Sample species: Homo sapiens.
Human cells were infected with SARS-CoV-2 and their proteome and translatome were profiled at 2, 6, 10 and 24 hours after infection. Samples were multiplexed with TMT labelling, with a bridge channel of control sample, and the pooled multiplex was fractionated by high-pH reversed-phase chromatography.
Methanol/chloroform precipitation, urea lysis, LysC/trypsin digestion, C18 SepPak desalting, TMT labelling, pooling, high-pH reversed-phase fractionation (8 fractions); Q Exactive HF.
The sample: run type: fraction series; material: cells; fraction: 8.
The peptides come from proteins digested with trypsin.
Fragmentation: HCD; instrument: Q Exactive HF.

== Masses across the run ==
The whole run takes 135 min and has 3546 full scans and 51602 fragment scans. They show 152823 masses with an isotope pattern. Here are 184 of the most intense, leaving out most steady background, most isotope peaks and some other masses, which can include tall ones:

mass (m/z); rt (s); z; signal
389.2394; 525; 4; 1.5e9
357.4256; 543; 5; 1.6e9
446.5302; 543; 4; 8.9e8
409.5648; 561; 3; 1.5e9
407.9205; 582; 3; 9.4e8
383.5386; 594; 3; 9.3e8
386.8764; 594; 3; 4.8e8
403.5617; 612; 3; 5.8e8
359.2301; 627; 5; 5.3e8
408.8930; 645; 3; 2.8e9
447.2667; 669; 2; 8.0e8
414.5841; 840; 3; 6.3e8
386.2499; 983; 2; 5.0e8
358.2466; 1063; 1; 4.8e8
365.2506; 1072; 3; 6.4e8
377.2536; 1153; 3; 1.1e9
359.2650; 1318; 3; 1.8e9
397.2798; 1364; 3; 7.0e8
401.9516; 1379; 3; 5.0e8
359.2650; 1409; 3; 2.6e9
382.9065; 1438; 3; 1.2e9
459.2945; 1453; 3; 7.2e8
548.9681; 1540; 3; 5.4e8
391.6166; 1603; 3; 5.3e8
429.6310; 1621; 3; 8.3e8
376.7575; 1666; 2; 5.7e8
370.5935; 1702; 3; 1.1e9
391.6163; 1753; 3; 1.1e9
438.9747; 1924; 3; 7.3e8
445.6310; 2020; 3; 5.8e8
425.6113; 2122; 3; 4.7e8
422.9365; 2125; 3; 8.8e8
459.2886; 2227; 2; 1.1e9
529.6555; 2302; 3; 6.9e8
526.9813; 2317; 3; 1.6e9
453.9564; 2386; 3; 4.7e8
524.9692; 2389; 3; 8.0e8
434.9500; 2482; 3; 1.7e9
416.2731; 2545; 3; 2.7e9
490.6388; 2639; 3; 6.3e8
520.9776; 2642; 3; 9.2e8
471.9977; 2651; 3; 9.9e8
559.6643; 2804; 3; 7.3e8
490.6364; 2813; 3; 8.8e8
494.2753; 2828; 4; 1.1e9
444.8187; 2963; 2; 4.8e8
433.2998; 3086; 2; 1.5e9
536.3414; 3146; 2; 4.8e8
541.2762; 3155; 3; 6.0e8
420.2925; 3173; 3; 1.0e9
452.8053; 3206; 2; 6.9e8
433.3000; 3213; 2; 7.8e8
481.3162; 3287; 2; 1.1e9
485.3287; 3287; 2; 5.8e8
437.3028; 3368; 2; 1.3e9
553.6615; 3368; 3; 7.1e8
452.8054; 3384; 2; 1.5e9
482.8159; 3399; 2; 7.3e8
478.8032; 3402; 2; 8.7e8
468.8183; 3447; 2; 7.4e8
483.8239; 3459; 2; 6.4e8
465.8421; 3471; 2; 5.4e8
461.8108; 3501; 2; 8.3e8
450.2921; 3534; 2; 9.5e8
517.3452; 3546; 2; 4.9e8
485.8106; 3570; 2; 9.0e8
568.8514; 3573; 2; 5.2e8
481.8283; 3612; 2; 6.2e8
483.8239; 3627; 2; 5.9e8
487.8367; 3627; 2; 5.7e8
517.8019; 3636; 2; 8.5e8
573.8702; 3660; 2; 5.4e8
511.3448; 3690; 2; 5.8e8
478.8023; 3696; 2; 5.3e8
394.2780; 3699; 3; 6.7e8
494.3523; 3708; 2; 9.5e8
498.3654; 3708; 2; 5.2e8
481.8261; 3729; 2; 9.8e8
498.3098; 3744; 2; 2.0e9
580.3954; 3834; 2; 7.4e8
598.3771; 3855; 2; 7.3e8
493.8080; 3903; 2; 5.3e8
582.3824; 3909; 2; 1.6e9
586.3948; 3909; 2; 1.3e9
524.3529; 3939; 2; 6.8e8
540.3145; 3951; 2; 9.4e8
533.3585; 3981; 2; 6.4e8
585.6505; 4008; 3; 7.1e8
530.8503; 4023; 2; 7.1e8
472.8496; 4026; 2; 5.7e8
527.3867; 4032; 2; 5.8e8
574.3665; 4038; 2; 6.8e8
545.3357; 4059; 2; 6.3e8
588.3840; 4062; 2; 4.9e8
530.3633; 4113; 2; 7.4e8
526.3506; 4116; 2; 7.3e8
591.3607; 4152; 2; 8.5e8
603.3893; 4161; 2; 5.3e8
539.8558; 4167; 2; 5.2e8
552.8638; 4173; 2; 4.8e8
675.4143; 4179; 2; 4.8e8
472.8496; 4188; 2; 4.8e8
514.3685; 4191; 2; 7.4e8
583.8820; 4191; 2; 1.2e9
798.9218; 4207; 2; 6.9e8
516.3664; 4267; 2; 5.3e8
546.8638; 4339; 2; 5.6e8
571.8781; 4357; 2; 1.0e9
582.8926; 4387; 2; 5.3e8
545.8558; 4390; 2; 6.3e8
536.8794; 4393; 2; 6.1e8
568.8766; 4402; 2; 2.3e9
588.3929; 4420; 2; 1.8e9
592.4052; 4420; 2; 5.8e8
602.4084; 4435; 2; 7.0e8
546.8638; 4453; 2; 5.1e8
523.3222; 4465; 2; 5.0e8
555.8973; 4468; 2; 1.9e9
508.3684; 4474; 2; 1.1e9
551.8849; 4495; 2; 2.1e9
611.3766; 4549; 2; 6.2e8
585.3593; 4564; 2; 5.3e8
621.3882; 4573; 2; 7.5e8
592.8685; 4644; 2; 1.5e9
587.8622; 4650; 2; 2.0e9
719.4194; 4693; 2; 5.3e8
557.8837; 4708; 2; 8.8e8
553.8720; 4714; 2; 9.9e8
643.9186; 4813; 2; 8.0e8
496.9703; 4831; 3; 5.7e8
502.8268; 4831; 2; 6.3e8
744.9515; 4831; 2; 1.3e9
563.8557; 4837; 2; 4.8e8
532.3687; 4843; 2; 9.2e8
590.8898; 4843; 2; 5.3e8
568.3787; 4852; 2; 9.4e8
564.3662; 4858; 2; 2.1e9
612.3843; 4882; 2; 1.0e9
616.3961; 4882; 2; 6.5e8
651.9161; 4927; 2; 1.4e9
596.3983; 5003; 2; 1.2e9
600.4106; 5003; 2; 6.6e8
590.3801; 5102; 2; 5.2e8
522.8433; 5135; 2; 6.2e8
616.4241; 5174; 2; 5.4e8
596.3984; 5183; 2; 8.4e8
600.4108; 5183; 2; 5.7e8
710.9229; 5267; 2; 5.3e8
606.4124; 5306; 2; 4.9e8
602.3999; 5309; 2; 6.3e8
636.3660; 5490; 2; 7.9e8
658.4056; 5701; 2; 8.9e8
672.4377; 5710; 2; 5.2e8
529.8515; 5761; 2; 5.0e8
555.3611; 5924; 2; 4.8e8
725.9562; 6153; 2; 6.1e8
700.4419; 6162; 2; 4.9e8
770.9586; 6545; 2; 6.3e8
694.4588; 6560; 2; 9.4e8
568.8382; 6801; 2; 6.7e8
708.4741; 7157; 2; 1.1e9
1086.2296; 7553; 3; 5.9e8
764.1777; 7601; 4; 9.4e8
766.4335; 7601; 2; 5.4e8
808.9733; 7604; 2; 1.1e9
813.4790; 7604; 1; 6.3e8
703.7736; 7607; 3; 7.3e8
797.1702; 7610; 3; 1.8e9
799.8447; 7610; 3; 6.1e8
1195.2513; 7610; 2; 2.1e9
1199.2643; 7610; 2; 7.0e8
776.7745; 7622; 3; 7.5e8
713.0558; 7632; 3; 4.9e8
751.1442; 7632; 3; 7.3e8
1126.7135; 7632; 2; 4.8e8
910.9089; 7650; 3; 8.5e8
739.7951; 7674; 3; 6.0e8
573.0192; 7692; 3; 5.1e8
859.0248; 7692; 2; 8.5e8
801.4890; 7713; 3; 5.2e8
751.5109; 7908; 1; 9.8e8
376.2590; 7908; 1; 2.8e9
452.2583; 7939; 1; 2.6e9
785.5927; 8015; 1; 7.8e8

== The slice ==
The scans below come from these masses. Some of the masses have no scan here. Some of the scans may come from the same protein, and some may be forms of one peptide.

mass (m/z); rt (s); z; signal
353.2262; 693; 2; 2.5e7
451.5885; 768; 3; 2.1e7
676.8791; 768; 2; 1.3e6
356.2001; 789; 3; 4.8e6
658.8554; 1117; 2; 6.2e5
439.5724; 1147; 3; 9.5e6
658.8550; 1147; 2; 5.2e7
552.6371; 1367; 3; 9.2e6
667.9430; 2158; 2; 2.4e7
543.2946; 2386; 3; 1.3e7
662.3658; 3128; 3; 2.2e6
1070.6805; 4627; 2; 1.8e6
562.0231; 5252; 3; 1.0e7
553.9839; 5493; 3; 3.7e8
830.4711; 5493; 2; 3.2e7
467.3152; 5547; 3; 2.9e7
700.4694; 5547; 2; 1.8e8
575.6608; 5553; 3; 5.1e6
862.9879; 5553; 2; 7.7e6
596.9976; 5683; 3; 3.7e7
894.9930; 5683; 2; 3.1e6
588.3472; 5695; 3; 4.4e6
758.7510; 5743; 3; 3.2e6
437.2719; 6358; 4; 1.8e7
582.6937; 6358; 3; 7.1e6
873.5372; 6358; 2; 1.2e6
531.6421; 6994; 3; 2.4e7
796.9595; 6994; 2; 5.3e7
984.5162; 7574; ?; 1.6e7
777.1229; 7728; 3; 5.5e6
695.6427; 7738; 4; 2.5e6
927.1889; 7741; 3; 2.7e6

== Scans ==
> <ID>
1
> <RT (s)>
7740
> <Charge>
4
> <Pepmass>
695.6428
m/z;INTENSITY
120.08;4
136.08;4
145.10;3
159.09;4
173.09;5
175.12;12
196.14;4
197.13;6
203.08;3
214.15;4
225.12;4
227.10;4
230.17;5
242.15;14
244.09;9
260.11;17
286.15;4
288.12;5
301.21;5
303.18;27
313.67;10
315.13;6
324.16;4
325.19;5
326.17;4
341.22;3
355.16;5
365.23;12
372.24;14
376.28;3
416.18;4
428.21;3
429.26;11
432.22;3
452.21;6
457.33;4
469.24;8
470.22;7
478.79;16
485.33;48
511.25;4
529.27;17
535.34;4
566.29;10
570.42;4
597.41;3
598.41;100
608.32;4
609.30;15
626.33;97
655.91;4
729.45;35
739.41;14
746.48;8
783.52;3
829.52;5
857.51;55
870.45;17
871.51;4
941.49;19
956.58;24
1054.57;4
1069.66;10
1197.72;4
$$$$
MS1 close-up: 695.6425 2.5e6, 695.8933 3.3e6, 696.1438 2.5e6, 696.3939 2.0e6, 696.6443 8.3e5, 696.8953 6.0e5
Best hit: [TMT6plex]-AALIMQVLQLTADQIAMLPPEQR (99%)
Labelled peaks: 175.12 y1; 303.18 y2; 432.22 y3; 529.27 y4; 626.33 y5; 313.67 y5++; 739.41 y6; 870.45 y7; 941.49 y8; 1054.57 y9; 301.21 b1; 372.24 b2; 485.33 b3; 598.41 b4; 729.45 b5; 857.51 b6; 956.58 b7; 1069.66 b8; 1197.72 b9; 286.15 y2-NH3; 608.32 y5-H2O; 609.30 y5-NH3; 457.33 a3; 570.42 a4; 829.52 a6; 145.10 internal TA-CO; 173.09 internal TA; 203.08 internal AM; 214.15 internal LQ-CO; 227.10 internal PE; 242.15 internal LQ; 244.09 internal DQ; 260.11 internal MQ; 288.12 internal TAD; 315.13 internal ADQ; 324.16 internal PPE; 341.22 internal QVL; 355.16 internal PEQ; 416.18 internal TADQ; 428.21 internal ADQI; 452.21 internal PPEQ; 230.17 whole tag

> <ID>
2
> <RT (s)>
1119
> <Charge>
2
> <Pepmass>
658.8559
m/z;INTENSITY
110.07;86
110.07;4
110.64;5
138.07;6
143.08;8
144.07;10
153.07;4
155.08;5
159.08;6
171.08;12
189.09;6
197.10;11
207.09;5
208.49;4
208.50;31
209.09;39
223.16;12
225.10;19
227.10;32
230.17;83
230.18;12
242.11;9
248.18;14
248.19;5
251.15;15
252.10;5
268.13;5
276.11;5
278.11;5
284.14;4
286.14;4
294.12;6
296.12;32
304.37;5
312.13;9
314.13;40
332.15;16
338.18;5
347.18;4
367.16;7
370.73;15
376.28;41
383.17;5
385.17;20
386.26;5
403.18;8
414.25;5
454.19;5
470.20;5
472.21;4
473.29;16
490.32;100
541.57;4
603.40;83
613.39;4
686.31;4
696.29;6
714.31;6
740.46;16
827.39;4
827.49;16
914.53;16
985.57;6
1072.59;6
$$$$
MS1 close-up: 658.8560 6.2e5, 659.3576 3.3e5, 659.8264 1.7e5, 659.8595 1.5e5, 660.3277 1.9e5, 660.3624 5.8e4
Best hit: [Acetyl]-TTSASSHLNK[TMT6plex] (99%)
Labelled peaks: 376.28 y1; 490.32 y2; 603.40 y3; 740.46 y4; 827.49 y5; 414.25 y5++; 914.53 y6; 985.57 y7; 1072.59 y8; 144.07 b1; 332.15 b3; 403.18 b4; 714.31 b7; 827.39 b8; 473.29 y2-NH3; 227.10 b2-H2O; 314.13 b3-H2O; 385.17 b4-H2O; 472.21 b5-H2O; 696.29 b7-H2O; 686.31 a7; 159.08 internal SA; 171.08 internal TS-H2O; 189.09 internal TS; 197.10 internal SH-CO; 207.09 internal SH-H2O; 223.16 internal HL-CO; 225.10 internal SH; 251.15 internal HL; 294.12 internal SSH-H2O; 312.13 internal SSH; 338.18 internal SHL; 383.17 internal ASSH; 110.07 imm. H; 230.17 whole tag

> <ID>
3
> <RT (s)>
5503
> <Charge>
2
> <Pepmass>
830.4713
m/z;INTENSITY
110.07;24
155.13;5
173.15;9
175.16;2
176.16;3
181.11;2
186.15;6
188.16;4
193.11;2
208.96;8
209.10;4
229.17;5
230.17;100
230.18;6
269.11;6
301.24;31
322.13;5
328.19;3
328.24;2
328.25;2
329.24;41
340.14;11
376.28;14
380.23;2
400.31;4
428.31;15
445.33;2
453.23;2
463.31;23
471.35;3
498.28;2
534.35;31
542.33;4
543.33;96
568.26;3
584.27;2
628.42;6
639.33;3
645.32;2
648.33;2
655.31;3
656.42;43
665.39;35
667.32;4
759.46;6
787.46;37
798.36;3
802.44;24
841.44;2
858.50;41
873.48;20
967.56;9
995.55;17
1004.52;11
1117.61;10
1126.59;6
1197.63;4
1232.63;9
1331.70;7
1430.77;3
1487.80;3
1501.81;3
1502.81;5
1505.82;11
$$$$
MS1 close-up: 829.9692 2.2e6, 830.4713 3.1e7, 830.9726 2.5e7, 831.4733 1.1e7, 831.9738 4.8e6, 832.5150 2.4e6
Best hit: [TMT6plex]-VVDLMAHMASK[TMT6plex] (99%)
Labelled peaks: 376.28 y1; 463.31 y2; 534.35 y3; 665.39 y4; 802.44 y5; 873.48 y6; 1004.52 y7; 1117.61 y8; 1232.63 y9; 1331.70 y10; 329.24 b1; 428.31 b2; 543.33 b3; 656.42 b4; 787.46 b5; 858.50 b6; 995.55 b7; 498.28 b7++; 1126.59 b8; 1197.63 b9; 301.24 a1; 400.31 a2; 628.42 a4; 759.46 a5; 967.56 a7; 181.11 internal AH-CO; 209.10 internal AH; 269.11 internal HM; 328.19 internal VDL; 340.14 internal MAH; 453.23 internal LMAH; 110.07 imm. H; 230.17 whole tag

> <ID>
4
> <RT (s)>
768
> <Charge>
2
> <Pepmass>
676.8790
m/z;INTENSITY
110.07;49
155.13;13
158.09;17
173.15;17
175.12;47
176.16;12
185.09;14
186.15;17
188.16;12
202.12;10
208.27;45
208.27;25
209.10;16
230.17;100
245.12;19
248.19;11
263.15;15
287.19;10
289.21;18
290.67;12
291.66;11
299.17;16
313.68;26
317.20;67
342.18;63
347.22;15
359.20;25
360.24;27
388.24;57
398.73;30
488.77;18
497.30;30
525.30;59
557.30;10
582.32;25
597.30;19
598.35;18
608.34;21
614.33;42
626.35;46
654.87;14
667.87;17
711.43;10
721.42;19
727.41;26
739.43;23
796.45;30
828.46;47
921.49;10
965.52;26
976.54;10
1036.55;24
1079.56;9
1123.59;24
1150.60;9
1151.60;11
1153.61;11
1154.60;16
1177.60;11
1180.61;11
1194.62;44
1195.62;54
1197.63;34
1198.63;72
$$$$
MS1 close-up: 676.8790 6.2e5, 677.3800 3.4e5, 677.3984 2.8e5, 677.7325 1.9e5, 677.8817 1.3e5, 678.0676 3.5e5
Best hit: [TMT6plex]-SAHTLGPTPSR (99%)
Labelled peaks: 175.12 y1; 359.20 y3; 557.30 y5; 614.33 y6; 727.41 y7; 828.46 y8; 965.52 y9; 1036.55 y10; 317.20 b1; 388.24 b2; 525.30 b3; 626.35 b4; 739.43 b5; 796.45 b6; 398.73 b6++; 158.09 y1-NH3; 245.12 y2-NH3; 342.18 y3-NH3; 597.30 y6-NH3; 608.34 b4-H2O; 721.42 b5-H2O; 976.54 b8-H2O; 488.77 b8-H2O++; 289.21 a1; 360.24 a2; 497.30 a3; 598.35 a4; 711.43 a5; 667.87 precursor-H2O++; 185.09 internal PS; 209.10 internal AH; 110.07 imm. H; 230.17 whole tag

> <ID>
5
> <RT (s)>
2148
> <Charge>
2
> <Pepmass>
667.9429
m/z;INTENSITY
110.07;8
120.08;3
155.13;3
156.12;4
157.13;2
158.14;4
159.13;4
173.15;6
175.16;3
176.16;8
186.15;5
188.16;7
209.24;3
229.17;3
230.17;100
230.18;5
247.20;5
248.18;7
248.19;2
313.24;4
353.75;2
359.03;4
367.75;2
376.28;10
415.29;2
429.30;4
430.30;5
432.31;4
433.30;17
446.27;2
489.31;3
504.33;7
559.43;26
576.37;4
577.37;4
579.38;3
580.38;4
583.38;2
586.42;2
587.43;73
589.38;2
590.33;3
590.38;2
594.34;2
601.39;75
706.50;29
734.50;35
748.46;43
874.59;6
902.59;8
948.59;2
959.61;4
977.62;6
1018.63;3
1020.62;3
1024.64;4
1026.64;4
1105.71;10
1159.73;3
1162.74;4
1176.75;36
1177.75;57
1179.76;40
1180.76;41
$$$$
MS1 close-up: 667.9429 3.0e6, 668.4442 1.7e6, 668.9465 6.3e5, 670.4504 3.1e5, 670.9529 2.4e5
Best hit: no peptide assigned

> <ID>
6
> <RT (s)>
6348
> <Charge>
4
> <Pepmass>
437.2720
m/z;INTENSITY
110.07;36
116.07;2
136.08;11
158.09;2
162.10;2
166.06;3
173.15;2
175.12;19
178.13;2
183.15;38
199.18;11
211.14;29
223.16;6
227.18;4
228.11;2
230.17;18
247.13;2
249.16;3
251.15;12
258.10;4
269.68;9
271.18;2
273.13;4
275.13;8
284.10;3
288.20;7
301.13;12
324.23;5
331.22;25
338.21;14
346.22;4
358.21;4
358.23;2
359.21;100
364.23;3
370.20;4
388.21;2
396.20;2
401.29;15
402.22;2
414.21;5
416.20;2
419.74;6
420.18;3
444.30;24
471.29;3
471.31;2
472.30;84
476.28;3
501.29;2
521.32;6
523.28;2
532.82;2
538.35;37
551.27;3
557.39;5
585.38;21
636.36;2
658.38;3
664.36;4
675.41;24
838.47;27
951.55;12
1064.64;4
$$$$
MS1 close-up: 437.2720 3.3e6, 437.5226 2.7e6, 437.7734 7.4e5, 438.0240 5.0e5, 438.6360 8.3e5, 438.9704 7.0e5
Best hit: [TMT6plex]-ELLPLIYHHLLR (99%)
Labelled peaks: 175.12 y1; 288.20 y2; 401.29 y3; 538.35 y4; 269.68 y4++; 675.41 y5; 338.21 y5++; 838.47 y6; 419.74 y6++; 951.55 y7; 476.28 y7++; 1064.64 y8; 532.82 y8++; 359.21 b1; 472.30 b2; 585.38 b3; 158.09 y1-NH3; 271.18 y2-NH3; 521.32 y4-NH3; 658.38 y5-NH3; 331.22 a1; 444.30 a2; 557.39 a3; 183.15 internal LP-CO; 199.18 internal LL-CO; 211.14 internal LP; 223.16 internal HL-CO; 227.18 internal LL; 247.13 internal HH-CO; 251.15 internal HL; 273.13 internal YH-CO; 275.13 internal HH; 301.13 internal YH; 324.23 internal LLP; 364.23 internal HLL; 388.21 internal HHL; 414.21 internal IYH; 501.29 internal HHLL; 551.27 internal IYHH; 110.07 imm. H; 136.08 imm. Y; 230.17 whole tag

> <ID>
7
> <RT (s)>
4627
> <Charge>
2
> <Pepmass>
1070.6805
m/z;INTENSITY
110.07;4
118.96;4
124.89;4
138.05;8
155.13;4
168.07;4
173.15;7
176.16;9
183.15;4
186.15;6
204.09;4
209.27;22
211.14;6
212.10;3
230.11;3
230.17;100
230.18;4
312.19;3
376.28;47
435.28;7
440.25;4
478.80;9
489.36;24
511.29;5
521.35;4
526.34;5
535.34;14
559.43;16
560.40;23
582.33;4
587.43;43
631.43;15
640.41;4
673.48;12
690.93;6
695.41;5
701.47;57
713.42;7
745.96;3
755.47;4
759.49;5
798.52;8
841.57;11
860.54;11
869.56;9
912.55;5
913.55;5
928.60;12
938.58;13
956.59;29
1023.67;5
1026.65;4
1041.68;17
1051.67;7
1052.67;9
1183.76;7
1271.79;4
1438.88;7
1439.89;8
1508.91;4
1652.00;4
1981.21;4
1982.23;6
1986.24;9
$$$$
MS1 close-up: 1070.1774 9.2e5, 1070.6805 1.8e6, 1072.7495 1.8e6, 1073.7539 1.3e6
Best hit: [TMT6plex]-K[TMT6plex]NPASLPLTQAALK[TMT6plex] picked at isotope +1 (99%)
Labelled peaks: 376.28 y1; 489.36 y2; 560.40 y3; 631.43 y4; 759.49 y5; 860.54 y6; 1183.76 y9; 1438.88 y12; 587.43 b1; 701.47 b2; 798.52 b3; 869.56 b4; 956.59 b5; 640.41 b8++; 690.93 b9++; 1508.91 b10; 478.80 y7-NH3++; 938.58 b5-H2O; 1051.67 b6-H2O; 745.96 b10-H2O++; 559.43 a1; 673.48 a2; 841.57 a4; 928.60 a5; 183.15 internal LP-CO; 211.14 internal LP; 212.10 internal NP; 230.11 internal TQ; 312.19 internal PLT; 440.25 internal PLTQ; 511.29 internal PLTQA; 582.33 internal PLTQAA; 230.17 whole tag; 1052.67 b6-H2O iso1; 1439.89 y12 iso1

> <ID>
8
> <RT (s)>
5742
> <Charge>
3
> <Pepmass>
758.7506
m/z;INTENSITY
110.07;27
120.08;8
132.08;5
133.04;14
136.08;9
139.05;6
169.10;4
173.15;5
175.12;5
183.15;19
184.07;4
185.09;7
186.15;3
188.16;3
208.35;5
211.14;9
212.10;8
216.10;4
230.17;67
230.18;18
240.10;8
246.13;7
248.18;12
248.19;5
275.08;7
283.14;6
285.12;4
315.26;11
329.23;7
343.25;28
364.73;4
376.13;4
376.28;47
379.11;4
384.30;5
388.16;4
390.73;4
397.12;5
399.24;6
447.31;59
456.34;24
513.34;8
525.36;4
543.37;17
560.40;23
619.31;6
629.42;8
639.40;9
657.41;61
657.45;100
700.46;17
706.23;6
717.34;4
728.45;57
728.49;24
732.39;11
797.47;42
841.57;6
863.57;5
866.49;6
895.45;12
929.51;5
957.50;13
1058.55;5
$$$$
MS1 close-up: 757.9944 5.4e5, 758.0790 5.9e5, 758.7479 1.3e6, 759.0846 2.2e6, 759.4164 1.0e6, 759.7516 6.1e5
Best hit: [TMT6plex]-IISNAS[Dehydrated]C[Carbamidomethyl]TTNC[Carbamidomethyl]LAPLAK[TMT6plex] (90%)
Labelled peaks: 376.28 y1; 447.31 y2; 560.40 y3; 657.45 y4; 329.23 y4++; 728.49 y5; 841.57 y6; 343.25 b1; 456.34 b2; 543.37 b3; 657.41 b4; 728.45 b5; 797.47 b6; 957.50 b7; 1058.55 b8; 525.36 b3-H2O; 639.40 b4-H2O; 315.26 a1; 629.42 a4; 700.46 a5; 929.51 a7; 169.10 internal AP; 183.15 internal PL-CO; 211.14 internal PL; 216.10 internal TN; 275.08 internal NC[Carbamidomethyl]; 376.13 internal TNC[Carbamidomethyl]; 388.16 internal NC[Carbamidomethyl]L; 133.04 imm. C(cam); 230.17 whole tag

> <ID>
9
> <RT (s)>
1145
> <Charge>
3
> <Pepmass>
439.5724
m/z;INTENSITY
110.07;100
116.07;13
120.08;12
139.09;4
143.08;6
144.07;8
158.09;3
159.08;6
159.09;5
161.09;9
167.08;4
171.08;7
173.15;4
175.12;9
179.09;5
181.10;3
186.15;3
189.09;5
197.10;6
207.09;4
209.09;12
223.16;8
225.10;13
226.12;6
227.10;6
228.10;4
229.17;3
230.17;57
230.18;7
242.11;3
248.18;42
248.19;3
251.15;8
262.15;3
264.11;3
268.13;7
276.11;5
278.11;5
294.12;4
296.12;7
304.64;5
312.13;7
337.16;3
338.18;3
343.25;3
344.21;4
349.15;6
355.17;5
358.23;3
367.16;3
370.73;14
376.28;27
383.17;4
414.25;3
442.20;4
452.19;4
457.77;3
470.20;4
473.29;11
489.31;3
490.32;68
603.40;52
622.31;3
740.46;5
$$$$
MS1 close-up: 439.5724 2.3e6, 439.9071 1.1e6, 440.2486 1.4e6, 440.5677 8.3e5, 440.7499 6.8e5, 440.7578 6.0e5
The same neutral mass as scan 2, at another charge and at about the same time. Shared peaks include scan 2's b1, y1, y2, y3, y4 and y5++.
Best hit: [Acetyl]-TTSASSHLNK[TMT6plex] (99%)
Labelled peaks: 376.28 y1; 490.32 y2; 603.40 y3; 740.46 y4; 370.73 y4++; 414.25 y5++; 457.77 y6++; 144.07 b1; 473.29 y2-NH3; 227.10 b2-H2O; 116.07 a1; 159.08 internal SA; 161.09 internal TS-CO; 171.08 internal TS-H2O; 189.09 internal TS; 197.10 internal SH-CO; 207.09 internal SH-H2O; 223.16 internal HL-CO; 225.10 internal SH; 251.15 internal HL; 294.12 internal SSH-H2O; 312.13 internal SSH; 338.18 internal SHL; 383.17 internal ASSH; 110.07 imm. H; 230.17 whole tag

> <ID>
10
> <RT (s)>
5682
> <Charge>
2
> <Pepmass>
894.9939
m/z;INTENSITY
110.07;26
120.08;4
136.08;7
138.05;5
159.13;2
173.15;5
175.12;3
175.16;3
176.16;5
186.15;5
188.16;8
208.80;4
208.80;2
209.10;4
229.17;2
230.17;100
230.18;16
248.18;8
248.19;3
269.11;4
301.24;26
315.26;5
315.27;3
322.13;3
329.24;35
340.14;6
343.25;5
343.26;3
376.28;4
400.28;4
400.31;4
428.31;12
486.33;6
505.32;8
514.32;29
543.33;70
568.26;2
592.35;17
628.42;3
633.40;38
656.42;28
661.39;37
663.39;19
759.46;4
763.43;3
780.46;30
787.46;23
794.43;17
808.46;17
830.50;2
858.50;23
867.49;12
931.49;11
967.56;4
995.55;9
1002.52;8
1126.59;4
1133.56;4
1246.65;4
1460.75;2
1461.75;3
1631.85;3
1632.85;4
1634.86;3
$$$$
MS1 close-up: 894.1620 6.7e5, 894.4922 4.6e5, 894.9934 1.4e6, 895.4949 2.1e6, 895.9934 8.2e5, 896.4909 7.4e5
Compared with scan 3, this peptide measures about 129.05 Da heavier. The peaks in common include scan 3's b1, b2, b3, b4, b5, b6, b7 and b8. Moved by the same mass: that scan's y1 to 505.32 (y2 here), y2 to 592.35 (y3 here), y3 to 663.39 (y4 here), y4 to 794.43 (y5 here), y5 to 931.49 (y6 here).
Best hit: [TMT6plex]-VVDLMAHMASK[TMT6plex]E (99%)
Labelled peaks: 505.32 y2; 592.35 y3; 663.39 y4; 794.43 y5; 931.49 y6; 1002.52 y7; 1133.56 y8; 1246.65 y9; 1460.75 y11; 329.24 b1; 428.31 b2; 543.33 b3; 656.42 b4; 787.46 b5; 858.50 b6; 995.55 b7; 1126.59 b8; 301.24 a1; 400.31 a2; 628.42 a4; 759.46 a5; 830.50 a6; 967.56 a7; 209.10 internal AH; 269.11 internal HM; 340.14 internal MAH; 110.07 imm. H; 230.17 whole tag; 1461.75 y11 iso1

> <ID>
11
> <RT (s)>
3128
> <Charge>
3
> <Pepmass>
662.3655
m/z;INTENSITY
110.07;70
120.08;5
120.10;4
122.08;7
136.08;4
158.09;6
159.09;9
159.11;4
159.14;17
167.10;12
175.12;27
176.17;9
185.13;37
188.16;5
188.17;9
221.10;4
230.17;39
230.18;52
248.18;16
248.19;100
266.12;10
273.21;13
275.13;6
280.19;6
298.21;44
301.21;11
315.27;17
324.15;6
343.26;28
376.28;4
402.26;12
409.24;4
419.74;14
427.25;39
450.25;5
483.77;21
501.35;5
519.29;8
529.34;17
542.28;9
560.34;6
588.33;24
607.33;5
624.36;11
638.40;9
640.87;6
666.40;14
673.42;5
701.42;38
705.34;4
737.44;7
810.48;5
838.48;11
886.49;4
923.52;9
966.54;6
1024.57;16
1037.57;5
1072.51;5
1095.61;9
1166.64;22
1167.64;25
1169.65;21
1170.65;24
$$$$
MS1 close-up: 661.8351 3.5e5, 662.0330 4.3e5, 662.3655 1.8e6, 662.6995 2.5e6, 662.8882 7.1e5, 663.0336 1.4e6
Best hit: [Acetyl]-MDFLRLYLPGLHQALR (45%)
Labelled peaks: 175.12 y1; 624.36 y5; 737.44 y6; 640.87 y11++; 705.34 b5; 158.09 y1-NH3; 607.33 y5-NH3; 110.07 imm. H; 120.08 imm. F; 136.08 imm. Y

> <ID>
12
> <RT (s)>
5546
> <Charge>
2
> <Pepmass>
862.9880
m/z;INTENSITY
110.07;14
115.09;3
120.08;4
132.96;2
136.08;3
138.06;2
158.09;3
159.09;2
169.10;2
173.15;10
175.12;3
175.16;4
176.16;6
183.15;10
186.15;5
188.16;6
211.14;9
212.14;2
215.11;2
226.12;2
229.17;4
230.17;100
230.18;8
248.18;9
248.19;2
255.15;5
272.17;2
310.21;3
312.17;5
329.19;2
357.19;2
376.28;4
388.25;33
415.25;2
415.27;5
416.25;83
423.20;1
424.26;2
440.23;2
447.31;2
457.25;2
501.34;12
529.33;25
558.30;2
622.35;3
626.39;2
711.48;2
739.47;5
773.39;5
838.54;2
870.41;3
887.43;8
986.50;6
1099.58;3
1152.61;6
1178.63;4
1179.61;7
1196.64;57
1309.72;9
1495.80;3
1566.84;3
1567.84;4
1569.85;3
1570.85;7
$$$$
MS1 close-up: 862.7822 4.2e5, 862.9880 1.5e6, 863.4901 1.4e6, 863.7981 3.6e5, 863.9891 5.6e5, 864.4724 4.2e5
Best hit: [TMT6plex]-WIPLVNGGTTQGPR (99%)
Labelled peaks: 175.12 y1; 272.17 y2; 329.19 y3; 457.25 y4; 558.30 y5; 773.39 y8; 887.43 y9; 986.50 y10; 1099.58 y11; 1196.64 y12; 1309.72 y13; 416.25 b1; 529.33 b2; 626.39 b3; 739.47 b4; 838.54 b5; 158.09 y1-NH3; 255.15 y2-NH3; 312.17 y3-NH3; 440.23 y4-NH3; 870.41 y9-NH3; 1178.63 y12-H2O; 1179.61 y12-NH3; 388.25 a1; 501.34 a2; 711.48 a4; 183.15 internal IP-CO; 211.14 internal IP; 310.21 internal PLV; 424.26 internal PLVN; 159.09 imm. W; 230.17 whole tag

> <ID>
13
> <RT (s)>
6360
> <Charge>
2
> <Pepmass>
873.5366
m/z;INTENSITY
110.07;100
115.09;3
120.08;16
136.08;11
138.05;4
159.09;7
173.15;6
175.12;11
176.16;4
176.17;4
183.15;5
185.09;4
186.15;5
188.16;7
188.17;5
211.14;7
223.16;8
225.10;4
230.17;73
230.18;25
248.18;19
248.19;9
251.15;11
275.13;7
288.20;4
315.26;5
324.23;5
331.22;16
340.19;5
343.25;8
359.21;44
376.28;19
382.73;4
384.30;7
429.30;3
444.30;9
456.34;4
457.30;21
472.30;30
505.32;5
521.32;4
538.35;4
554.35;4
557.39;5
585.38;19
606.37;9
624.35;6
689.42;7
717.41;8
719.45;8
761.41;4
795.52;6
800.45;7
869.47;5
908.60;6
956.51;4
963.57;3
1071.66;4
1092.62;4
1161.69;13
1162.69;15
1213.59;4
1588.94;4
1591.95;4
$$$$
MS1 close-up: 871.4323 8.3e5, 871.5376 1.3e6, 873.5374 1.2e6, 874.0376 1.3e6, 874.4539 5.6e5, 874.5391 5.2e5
The same neutral mass as scan 6, at another charge and at about the same time. Recurring here: scan 6's b1, b2, b3, y1, y2 and y4.
Best hit: [TMT6plex]-ELLPLIYHHLLR (99%)
Labelled peaks: 175.12 y1; 288.20 y2; 538.35 y4; 1161.69 y9; 359.21 b1; 472.30 b2; 585.38 b3; 795.52 b5; 908.60 b6; 1071.66 b7; 521.32 y4-NH3; 331.22 a1; 444.30 a2; 557.39 a3; 183.15 internal LP-CO; 211.14 internal LP; 223.16 internal HL-CO; 251.15 internal HL; 275.13 internal HH; 324.23 internal LLP; 624.35 internal PLIYH; 761.41 internal PLIYHH; 110.07 imm. H; 136.08 imm. Y; 230.17 whole tag; 1162.69 y9 iso1

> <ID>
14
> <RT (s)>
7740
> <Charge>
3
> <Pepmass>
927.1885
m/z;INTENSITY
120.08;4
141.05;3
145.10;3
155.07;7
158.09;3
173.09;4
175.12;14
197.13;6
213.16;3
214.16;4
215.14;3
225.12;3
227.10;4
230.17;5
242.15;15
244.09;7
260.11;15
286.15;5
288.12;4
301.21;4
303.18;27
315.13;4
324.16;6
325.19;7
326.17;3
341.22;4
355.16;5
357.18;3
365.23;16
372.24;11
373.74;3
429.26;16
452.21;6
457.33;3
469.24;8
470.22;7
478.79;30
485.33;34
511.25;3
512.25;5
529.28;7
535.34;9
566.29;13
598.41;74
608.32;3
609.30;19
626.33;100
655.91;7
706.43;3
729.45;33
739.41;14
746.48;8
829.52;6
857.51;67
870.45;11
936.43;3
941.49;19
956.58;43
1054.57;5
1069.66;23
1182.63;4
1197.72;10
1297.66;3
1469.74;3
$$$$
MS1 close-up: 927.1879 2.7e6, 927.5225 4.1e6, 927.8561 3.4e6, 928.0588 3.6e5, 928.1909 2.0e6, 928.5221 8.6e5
The same neutral mass as scan 1, in a different charge state and at about the same time. The peaks in common include that scan's y1, y2, y4, y5, y6, y7, y8 and y9.
Best hit: [TMT6plex]-AALIMQVLQLTADQIAMLPPEQR (99%)
Labelled peaks: 175.12 y1; 303.18 y2; 529.28 y4; 626.33 y5; 739.41 y6; 870.45 y7; 941.49 y8; 1054.57 y9; 1182.63 y10; 1297.66 y11; 1469.74 y13; 301.21 b1; 372.24 b2; 485.33 b3; 598.41 b4; 729.45 b5; 857.51 b6; 956.58 b7; 1069.66 b8; 1197.72 b9; 158.09 y1-NH3; 286.15 y2-NH3; 512.25 y4-NH3; 608.32 y5-H2O; 609.30 y5-NH3; 457.33 a3; 829.52 a6; 145.10 internal TA-CO; 173.09 internal TA; 197.13 internal LT-H2O; 213.16 internal VL; 214.16 internal LQ-CO; 215.14 internal LT; 227.10 internal PE; 242.15 internal LQ; 244.09 internal DQ; 260.11 internal MQ; 288.12 internal TAD; 315.13 internal ADQ; 324.16 internal PPE; 341.22 internal QVL; 355.16 internal PEQ; 357.18 internal DQI; 452.21 internal PPEQ; 230.17 whole tag

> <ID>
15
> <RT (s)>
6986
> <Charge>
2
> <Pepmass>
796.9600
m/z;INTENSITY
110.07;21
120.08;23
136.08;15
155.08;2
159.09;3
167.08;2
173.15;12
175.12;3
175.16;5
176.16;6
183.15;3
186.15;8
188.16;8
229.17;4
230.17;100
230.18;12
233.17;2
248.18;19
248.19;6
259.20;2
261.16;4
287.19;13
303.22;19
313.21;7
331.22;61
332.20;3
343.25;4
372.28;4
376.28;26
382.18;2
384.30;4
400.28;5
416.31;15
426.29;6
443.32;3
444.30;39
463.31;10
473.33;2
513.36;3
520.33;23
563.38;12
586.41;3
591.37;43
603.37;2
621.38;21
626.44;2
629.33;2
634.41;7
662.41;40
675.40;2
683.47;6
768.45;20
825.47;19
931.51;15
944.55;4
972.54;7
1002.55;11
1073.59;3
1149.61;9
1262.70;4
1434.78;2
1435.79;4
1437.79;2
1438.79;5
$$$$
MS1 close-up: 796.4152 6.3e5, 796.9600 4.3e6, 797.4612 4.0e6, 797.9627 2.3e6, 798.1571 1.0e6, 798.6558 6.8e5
Best hit: [TMT6plex]-TIFAYFTGSK[TMT6plex] (99%)
Labelled peaks: 376.28 y1; 463.31 y2; 520.33 y3; 621.38 y4; 768.45 y5; 931.51 y6; 1002.55 y7; 1149.61 y8; 1262.70 y9; 331.22 b1; 444.30 b2; 591.37 b3; 662.41 b4; 825.47 b5; 972.54 b6; 1073.59 b7; 603.37 y4-H2O; 426.29 b2-H2O; 303.22 a1; 416.31 a2; 563.38 a3; 634.41 a4; 944.55 a6; 233.17 internal IF-CO; 261.16 internal IF; 332.20 internal IFA; 382.18 internal FAY; 120.08 imm. F; 136.08 imm. Y; 230.17 whole tag

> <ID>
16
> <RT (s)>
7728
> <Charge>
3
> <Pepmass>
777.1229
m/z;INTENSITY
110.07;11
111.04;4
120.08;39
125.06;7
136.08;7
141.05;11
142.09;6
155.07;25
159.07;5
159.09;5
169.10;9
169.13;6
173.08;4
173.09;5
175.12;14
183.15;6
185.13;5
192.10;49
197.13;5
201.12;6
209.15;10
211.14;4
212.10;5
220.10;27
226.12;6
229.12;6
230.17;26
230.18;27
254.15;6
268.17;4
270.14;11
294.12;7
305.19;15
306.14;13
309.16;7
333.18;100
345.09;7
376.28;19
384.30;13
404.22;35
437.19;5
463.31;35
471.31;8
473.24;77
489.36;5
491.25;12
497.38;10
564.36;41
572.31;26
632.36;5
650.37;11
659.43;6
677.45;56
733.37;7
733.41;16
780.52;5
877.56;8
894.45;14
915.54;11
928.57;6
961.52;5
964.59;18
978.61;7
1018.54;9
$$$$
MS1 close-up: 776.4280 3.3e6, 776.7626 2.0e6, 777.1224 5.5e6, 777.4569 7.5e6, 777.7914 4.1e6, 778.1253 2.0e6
Best hit: [TMT6plex]-AAVFDLDGVLALPAVFGVLGR (90%)
Labelled peaks: 175.12 y1; 915.54 y9; 471.31 b3; 733.41 b5; 961.52 b7; 1018.54 b8; 120.08 imm. F; 230.17 whole tag

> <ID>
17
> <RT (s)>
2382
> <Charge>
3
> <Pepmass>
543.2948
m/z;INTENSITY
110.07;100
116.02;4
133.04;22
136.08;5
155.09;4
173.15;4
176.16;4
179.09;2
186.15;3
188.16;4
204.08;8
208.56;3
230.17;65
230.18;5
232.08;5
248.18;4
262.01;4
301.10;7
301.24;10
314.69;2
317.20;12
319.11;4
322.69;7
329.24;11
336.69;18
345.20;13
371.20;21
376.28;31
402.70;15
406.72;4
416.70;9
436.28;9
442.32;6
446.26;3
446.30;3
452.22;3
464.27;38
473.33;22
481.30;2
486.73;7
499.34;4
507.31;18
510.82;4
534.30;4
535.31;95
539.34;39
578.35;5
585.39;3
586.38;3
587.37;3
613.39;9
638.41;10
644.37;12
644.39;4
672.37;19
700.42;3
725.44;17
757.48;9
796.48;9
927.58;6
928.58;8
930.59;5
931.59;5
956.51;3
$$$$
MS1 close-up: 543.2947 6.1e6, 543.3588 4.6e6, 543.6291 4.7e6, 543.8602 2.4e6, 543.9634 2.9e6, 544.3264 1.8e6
Best hit: [TMT6plex]-SFAHC[Carbamidomethyl]ASVYK[TMT6plex] (99%)
Labelled peaks: 376.28 y1; 539.34 y2; 638.41 y3; 725.44 y4; 796.48 y5; 956.51 y6; 317.20 b1; 464.27 b2; 535.31 b3; 672.37 b4; 336.69 b4++; 416.70 b5++; 452.22 b6++; 446.26 b2-H2O; 486.73 b7-H2O++; 436.28 a2; 507.31 a3; 644.37 a4; 204.08 internal C[Carbamidomethyl]A-CO; 232.08 internal C[Carbamidomethyl]A; 301.10 internal C[Carbamidomethyl]AS-H2O; 319.11 internal C[Carbamidomethyl]AS; 110.07 imm. H; 133.04 imm. C(cam); 136.08 imm. Y; 230.17 whole tag

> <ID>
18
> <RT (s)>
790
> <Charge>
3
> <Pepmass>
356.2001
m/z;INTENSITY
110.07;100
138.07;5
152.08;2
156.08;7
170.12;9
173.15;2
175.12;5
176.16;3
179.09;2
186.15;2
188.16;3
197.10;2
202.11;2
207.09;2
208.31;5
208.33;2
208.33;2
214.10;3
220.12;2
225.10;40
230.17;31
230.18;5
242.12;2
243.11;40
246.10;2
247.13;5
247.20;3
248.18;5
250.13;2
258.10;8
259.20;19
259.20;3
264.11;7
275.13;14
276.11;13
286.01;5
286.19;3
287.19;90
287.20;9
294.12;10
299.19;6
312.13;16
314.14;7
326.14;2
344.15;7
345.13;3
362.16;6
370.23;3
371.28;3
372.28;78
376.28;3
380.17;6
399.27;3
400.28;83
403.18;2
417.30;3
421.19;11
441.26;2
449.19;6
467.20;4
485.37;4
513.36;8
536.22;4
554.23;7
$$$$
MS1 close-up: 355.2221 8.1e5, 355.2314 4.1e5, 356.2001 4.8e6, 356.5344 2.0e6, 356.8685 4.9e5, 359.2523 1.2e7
Best hit: [TMT6plex]-GLISSHHS (99%)
Labelled peaks: 243.11 y2; 380.17 y3; 467.20 y4; 554.23 y5; 287.19 b1; 400.28 b2; 513.36 b3; 225.10 y2-H2O; 362.16 y3-H2O; 449.19 y4-H2O; 536.22 y5-H2O; 259.20 a1; 372.28 a2; 485.37 a3; 247.13 internal HH-CO; 275.13 internal HH; 294.12 internal SSH-H2O; 312.13 internal SSH; 110.07 imm. H; 230.17 whole tag

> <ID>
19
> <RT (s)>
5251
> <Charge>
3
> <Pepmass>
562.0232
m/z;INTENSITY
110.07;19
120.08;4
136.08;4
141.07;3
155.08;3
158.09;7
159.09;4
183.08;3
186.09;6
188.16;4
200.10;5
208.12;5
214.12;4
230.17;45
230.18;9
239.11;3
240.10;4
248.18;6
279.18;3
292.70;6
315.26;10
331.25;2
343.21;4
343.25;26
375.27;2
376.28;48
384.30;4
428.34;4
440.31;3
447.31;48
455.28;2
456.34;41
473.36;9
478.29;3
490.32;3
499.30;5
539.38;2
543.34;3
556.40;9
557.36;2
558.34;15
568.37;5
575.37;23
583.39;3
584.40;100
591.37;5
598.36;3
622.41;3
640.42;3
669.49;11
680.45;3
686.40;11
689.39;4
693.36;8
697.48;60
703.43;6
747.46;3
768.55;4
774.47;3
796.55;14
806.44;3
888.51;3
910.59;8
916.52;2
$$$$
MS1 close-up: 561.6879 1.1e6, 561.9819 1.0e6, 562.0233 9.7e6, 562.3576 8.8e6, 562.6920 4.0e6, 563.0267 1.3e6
Best hit: [TMT6plex]-ILQVRAASAPAK[TMT6plex] picked at isotope +1 (70%); else [TMT6plex]-ILQ[Deamidated]VRAASAPAK[TMT6plex] (15%)
Deamidation and a 13C precursor both add about 1 Da.
Labelled peaks (top candidate): 376.28 y1; 447.31 y2; 343.25 b1; 456.34 b2; 584.40 b3; 315.26 a1; 428.34 a2; 556.40 a3; 230.17 whole tag

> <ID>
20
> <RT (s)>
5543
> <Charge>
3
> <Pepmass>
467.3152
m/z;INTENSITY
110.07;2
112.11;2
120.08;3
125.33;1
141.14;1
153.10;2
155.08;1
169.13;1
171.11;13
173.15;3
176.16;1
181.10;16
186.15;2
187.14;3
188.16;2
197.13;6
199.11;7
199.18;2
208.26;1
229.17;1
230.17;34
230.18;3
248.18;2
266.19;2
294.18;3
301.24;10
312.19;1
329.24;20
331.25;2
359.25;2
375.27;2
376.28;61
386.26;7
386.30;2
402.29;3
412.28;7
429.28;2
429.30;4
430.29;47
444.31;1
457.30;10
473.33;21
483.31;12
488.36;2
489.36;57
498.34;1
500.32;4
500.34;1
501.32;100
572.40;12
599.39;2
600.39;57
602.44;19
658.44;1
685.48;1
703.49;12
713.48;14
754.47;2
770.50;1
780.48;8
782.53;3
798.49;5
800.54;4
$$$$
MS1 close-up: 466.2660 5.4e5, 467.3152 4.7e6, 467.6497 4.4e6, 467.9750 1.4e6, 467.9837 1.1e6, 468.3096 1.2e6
Best hit: [TMT6plex]-VTAVPTLLK[TMT6plex] (99%)
Labelled peaks: 376.28 y1; 489.36 y2; 602.44 y3; 703.49 y4; 800.54 y5; 329.24 b1; 430.29 b2; 501.32 b3; 600.39 b4; 798.49 b6; 359.25 y1-NH3; 685.48 y4-H2O; 782.53 y5-H2O; 412.28 b2-H2O; 483.31 b3-H2O; 780.48 b6-H2O; 301.24 a1; 402.29 a2; 473.33 a3; 572.40 a4; 770.50 a6; 169.13 internal VP-CO; 171.11 internal AV; 181.10 internal PT-H2O; 197.13 internal VP; 199.11 internal PT; 294.18 internal PTL-H2O; 312.19 internal PTL; 230.17 whole tag

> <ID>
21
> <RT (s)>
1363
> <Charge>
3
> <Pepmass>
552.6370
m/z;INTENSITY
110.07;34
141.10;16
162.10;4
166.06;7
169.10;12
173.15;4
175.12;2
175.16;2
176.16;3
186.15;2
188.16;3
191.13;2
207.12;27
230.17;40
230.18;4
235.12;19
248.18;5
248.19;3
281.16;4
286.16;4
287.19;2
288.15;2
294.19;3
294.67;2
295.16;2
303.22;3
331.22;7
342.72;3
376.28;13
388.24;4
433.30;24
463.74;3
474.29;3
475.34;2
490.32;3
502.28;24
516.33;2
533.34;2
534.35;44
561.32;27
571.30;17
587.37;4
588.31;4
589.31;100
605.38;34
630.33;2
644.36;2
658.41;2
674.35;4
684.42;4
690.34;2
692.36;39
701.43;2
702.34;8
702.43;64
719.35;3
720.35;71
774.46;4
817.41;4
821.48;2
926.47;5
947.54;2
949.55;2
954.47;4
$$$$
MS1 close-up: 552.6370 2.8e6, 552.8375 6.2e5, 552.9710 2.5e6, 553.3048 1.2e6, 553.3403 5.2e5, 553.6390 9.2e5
Best hit: [TMT6plex]-TGNSMPHPATGK[TMT6plex] (99%)
Labelled peaks: 376.28 y1; 433.30 y2; 534.35 y3; 605.38 y4; 702.43 y5; 331.22 b1; 388.24 b2; 502.28 b3; 589.31 b4; 720.35 b5; 817.41 b6; 954.47 b7; 516.33 y3-H2O; 587.37 y4-H2O; 294.19 y4-H2O++; 684.42 y5-H2O; 342.72 y5-H2O++; 821.48 y6-H2O; 571.30 b4-H2O; 702.34 b5-H2O; 303.22 a1; 474.29 a3; 561.32 a4; 692.36 a5; 926.47 a7; 141.10 internal PA-CO; 169.10 internal PA; 207.12 internal PH-CO; 235.12 internal PH; 110.07 imm. H; 230.17 whole tag

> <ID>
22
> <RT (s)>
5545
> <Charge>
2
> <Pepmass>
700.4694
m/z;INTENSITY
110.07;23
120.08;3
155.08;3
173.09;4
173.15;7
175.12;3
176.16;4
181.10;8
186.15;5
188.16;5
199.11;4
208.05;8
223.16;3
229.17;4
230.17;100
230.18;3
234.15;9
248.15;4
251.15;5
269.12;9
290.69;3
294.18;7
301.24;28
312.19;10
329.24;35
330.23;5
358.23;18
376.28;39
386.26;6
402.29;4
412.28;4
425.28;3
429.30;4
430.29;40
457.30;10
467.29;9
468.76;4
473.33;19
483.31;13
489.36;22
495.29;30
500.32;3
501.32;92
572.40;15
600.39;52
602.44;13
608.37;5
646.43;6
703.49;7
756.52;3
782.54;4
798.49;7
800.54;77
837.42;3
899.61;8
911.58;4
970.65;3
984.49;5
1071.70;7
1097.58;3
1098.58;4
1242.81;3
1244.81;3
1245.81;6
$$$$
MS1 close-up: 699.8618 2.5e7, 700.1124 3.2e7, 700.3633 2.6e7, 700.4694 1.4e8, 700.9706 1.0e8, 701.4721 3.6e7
The same neutral mass as scan 20, at another charge and at about the same time. Shared peaks include scan 20's b3, b4, b6, y1, y2, y3, y4 and y5.
Best hit: [TMT6plex]-VTAVPTLLK[TMT6plex] (99%)
Labelled peaks: 376.28 y1; 489.36 y2; 602.44 y3; 703.49 y4; 800.54 y5; 899.61 y6; 970.65 y7; 1071.70 y8; 329.24 b1; 430.29 b2; 501.32 b3; 600.39 b4; 798.49 b6; 911.58 b7; 782.54 y5-H2O; 412.28 b2-H2O; 483.31 b3-H2O; 301.24 a1; 402.29 a2; 473.33 a3; 572.40 a4; 155.08 internal TA-H2O; 173.09 internal TA; 181.10 internal PT-H2O; 199.11 internal PT; 294.18 internal PTL-H2O; 312.19 internal PTL; 425.28 internal PTLL; 230.17 whole tag
Apparently also in the isolation window: [TMT6plex]-QHIVNDMNPGNLHLFINAYNSR, charge 4, m/z 699.86; its peaks: 175.12 y1; 495.29 b2; 608.37 b3; 837.42 y7; 984.49 y8; 1097.58 y9

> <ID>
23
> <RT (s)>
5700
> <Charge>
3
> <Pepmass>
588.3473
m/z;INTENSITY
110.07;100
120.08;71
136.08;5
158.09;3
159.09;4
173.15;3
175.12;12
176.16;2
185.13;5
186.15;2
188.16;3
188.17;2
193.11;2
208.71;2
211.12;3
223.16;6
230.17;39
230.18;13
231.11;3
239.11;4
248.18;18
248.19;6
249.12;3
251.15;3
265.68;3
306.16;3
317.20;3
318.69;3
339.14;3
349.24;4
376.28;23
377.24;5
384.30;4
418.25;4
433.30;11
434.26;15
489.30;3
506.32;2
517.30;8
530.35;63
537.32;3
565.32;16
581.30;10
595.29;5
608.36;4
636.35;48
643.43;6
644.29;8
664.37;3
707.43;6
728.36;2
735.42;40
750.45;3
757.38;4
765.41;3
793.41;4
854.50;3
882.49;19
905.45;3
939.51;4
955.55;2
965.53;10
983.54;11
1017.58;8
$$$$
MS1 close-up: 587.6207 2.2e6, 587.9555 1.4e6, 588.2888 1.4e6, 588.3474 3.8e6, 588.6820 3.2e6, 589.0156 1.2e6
Best hit: [TMT6plex]-STFAVFTHLPGK[TMT6plex] (99%)
Labelled peaks: 376.28 y1; 433.30 y2; 530.35 y3; 265.68 y3++; 643.43 y4; 317.20 b1; 418.25 b2; 565.32 b3; 636.35 b4; 735.42 b5; 882.49 b6; 983.54 b7; 965.53 b7-H2O; 537.32 a3; 608.36 a4; 707.43 a5; 854.50 a6; 955.55 a7; 211.12 internal TH-CO; 223.16 internal HL-CO; 231.11 internal TF-H2O; 239.11 internal TH; 249.12 internal TF; 251.15 internal HL; 110.07 imm. H; 120.08 imm. F; 230.17 whole tag

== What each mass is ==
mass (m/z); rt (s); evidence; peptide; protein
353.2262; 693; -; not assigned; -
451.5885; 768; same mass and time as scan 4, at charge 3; [TMT6plex]-SAHTLGPTPSR; TCOF1
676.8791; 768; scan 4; [TMT6plex]-SAHTLGPTPSR; TCOF1
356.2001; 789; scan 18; [TMT6plex]-GLISSHHS; EXOC6B
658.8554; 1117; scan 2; [Acetyl]-TTSASSHLNK[TMT6plex]; GLUL
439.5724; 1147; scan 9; [Acetyl]-TTSASSHLNK[TMT6plex]; GLUL
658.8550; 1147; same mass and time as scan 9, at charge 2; [Acetyl]-TTSASSHLNK[TMT6plex]; GLUL
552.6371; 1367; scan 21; [TMT6plex]-TGNSMPHPATGK[TMT6plex]; TCOF1
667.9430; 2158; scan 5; not assigned; -
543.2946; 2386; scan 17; [TMT6plex]-SFAHC[Carbamidomethyl]ASVYK[TMT6plex]; RHOT2
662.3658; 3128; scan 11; [Acetyl]-MDFLRLYLPGLHQALR (only a guess); APOBR, if the peptide is right
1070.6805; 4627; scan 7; [TMT6plex]-K[TMT6plex]NPASLPLTQAALK[TMT6plex] picked at isotope +1; TCOF1
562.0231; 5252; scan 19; [TMT6plex]-ILQVRAASAPAK[TMT6plex] picked at isotope +1 (uncertain); TCOF1
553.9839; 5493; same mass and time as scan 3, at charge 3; [TMT6plex]-VVDLMAHMASK[TMT6plex]; GAPDH
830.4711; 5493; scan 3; [TMT6plex]-VVDLMAHMASK[TMT6plex]; GAPDH
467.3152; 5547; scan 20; [TMT6plex]-VTAVPTLLK[TMT6plex]; TXNDC17
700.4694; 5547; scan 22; [TMT6plex]-VTAVPTLLK[TMT6plex]; TXNDC17
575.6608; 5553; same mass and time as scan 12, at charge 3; [TMT6plex]-WIPLVNGGTTQGPR; RHOT2
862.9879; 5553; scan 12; [TMT6plex]-WIPLVNGGTTQGPR; RHOT2
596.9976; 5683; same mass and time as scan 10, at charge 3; [TMT6plex]-VVDLMAHMASK[TMT6plex]E; GAPDH
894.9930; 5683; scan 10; [TMT6plex]-VVDLMAHMASK[TMT6plex]E; GAPDH
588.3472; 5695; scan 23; [TMT6plex]-STFAVFTHLPGK[TMT6plex]; EXOC6B
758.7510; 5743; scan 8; [TMT6plex]-IISNAS[Dehydrated]C[Carbamidomethyl]TTNC[Carbamidomethyl]LAPLAK[TMT6plex]; GAPDH
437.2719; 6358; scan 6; [TMT6plex]-ELLPLIYHHLLR; TCOF1
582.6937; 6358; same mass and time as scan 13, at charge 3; [TMT6plex]-ELLPLIYHHLLR; TCOF1
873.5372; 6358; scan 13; [TMT6plex]-ELLPLIYHHLLR; TCOF1
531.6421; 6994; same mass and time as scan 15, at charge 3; [TMT6plex]-TIFAYFTGSK[TMT6plex]; TXNDC17
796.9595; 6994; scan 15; [TMT6plex]-TIFAYFTGSK[TMT6plex]; TXNDC17
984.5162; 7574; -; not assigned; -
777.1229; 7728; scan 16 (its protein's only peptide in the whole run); [TMT6plex]-AAVFDLDGVLALPAVFGVLGR; EPHX2 (rests on one peptide)
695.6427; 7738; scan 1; [TMT6plex]-AALIMQVLQLTADQIAMLPPEQR; CSTF2 (or a close relative)
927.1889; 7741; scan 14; [TMT6plex]-AALIMQVLQLTADQIAMLPPEQR; CSTF2 (or a close relative)

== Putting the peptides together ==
- Scans 3, 8 and 10: 3 peptides of Glyceraldehyde-3-phosphate dehydrogenase (GAPDH, P04406). These scans cover residues 146-162 and 324-335 of its 335 residues.
- Scans 4, 6, 7, 13, 19 and 21: 5 peptides of Treacle protein (TCOF1, Q13428). These scans cover residues 9-20, 135-146, 297-308, 1065-1078 and 1168-1178 of its 1488 residues.
- Scans 12 and 17: 2 peptides of Mitochondrial Rho GTPase 2 (RHOT2, Q8IXI1). These scans cover residues 97-110 and 500-509 of its 618 residues.
- Scans 15, 20 and 22: 2 peptides of Thioredoxin domain-containing protein 17 (TXNDC17, Q9BRA2). These scans cover residues 26-35 and 90-98 of its 123 residues.
- Scans 18 and 23: 2 peptides of Exocyst complex component 6B (EXOC6B, Q9Y2D4). These scans cover residues 651-662 and 804-811 of its 811 residues.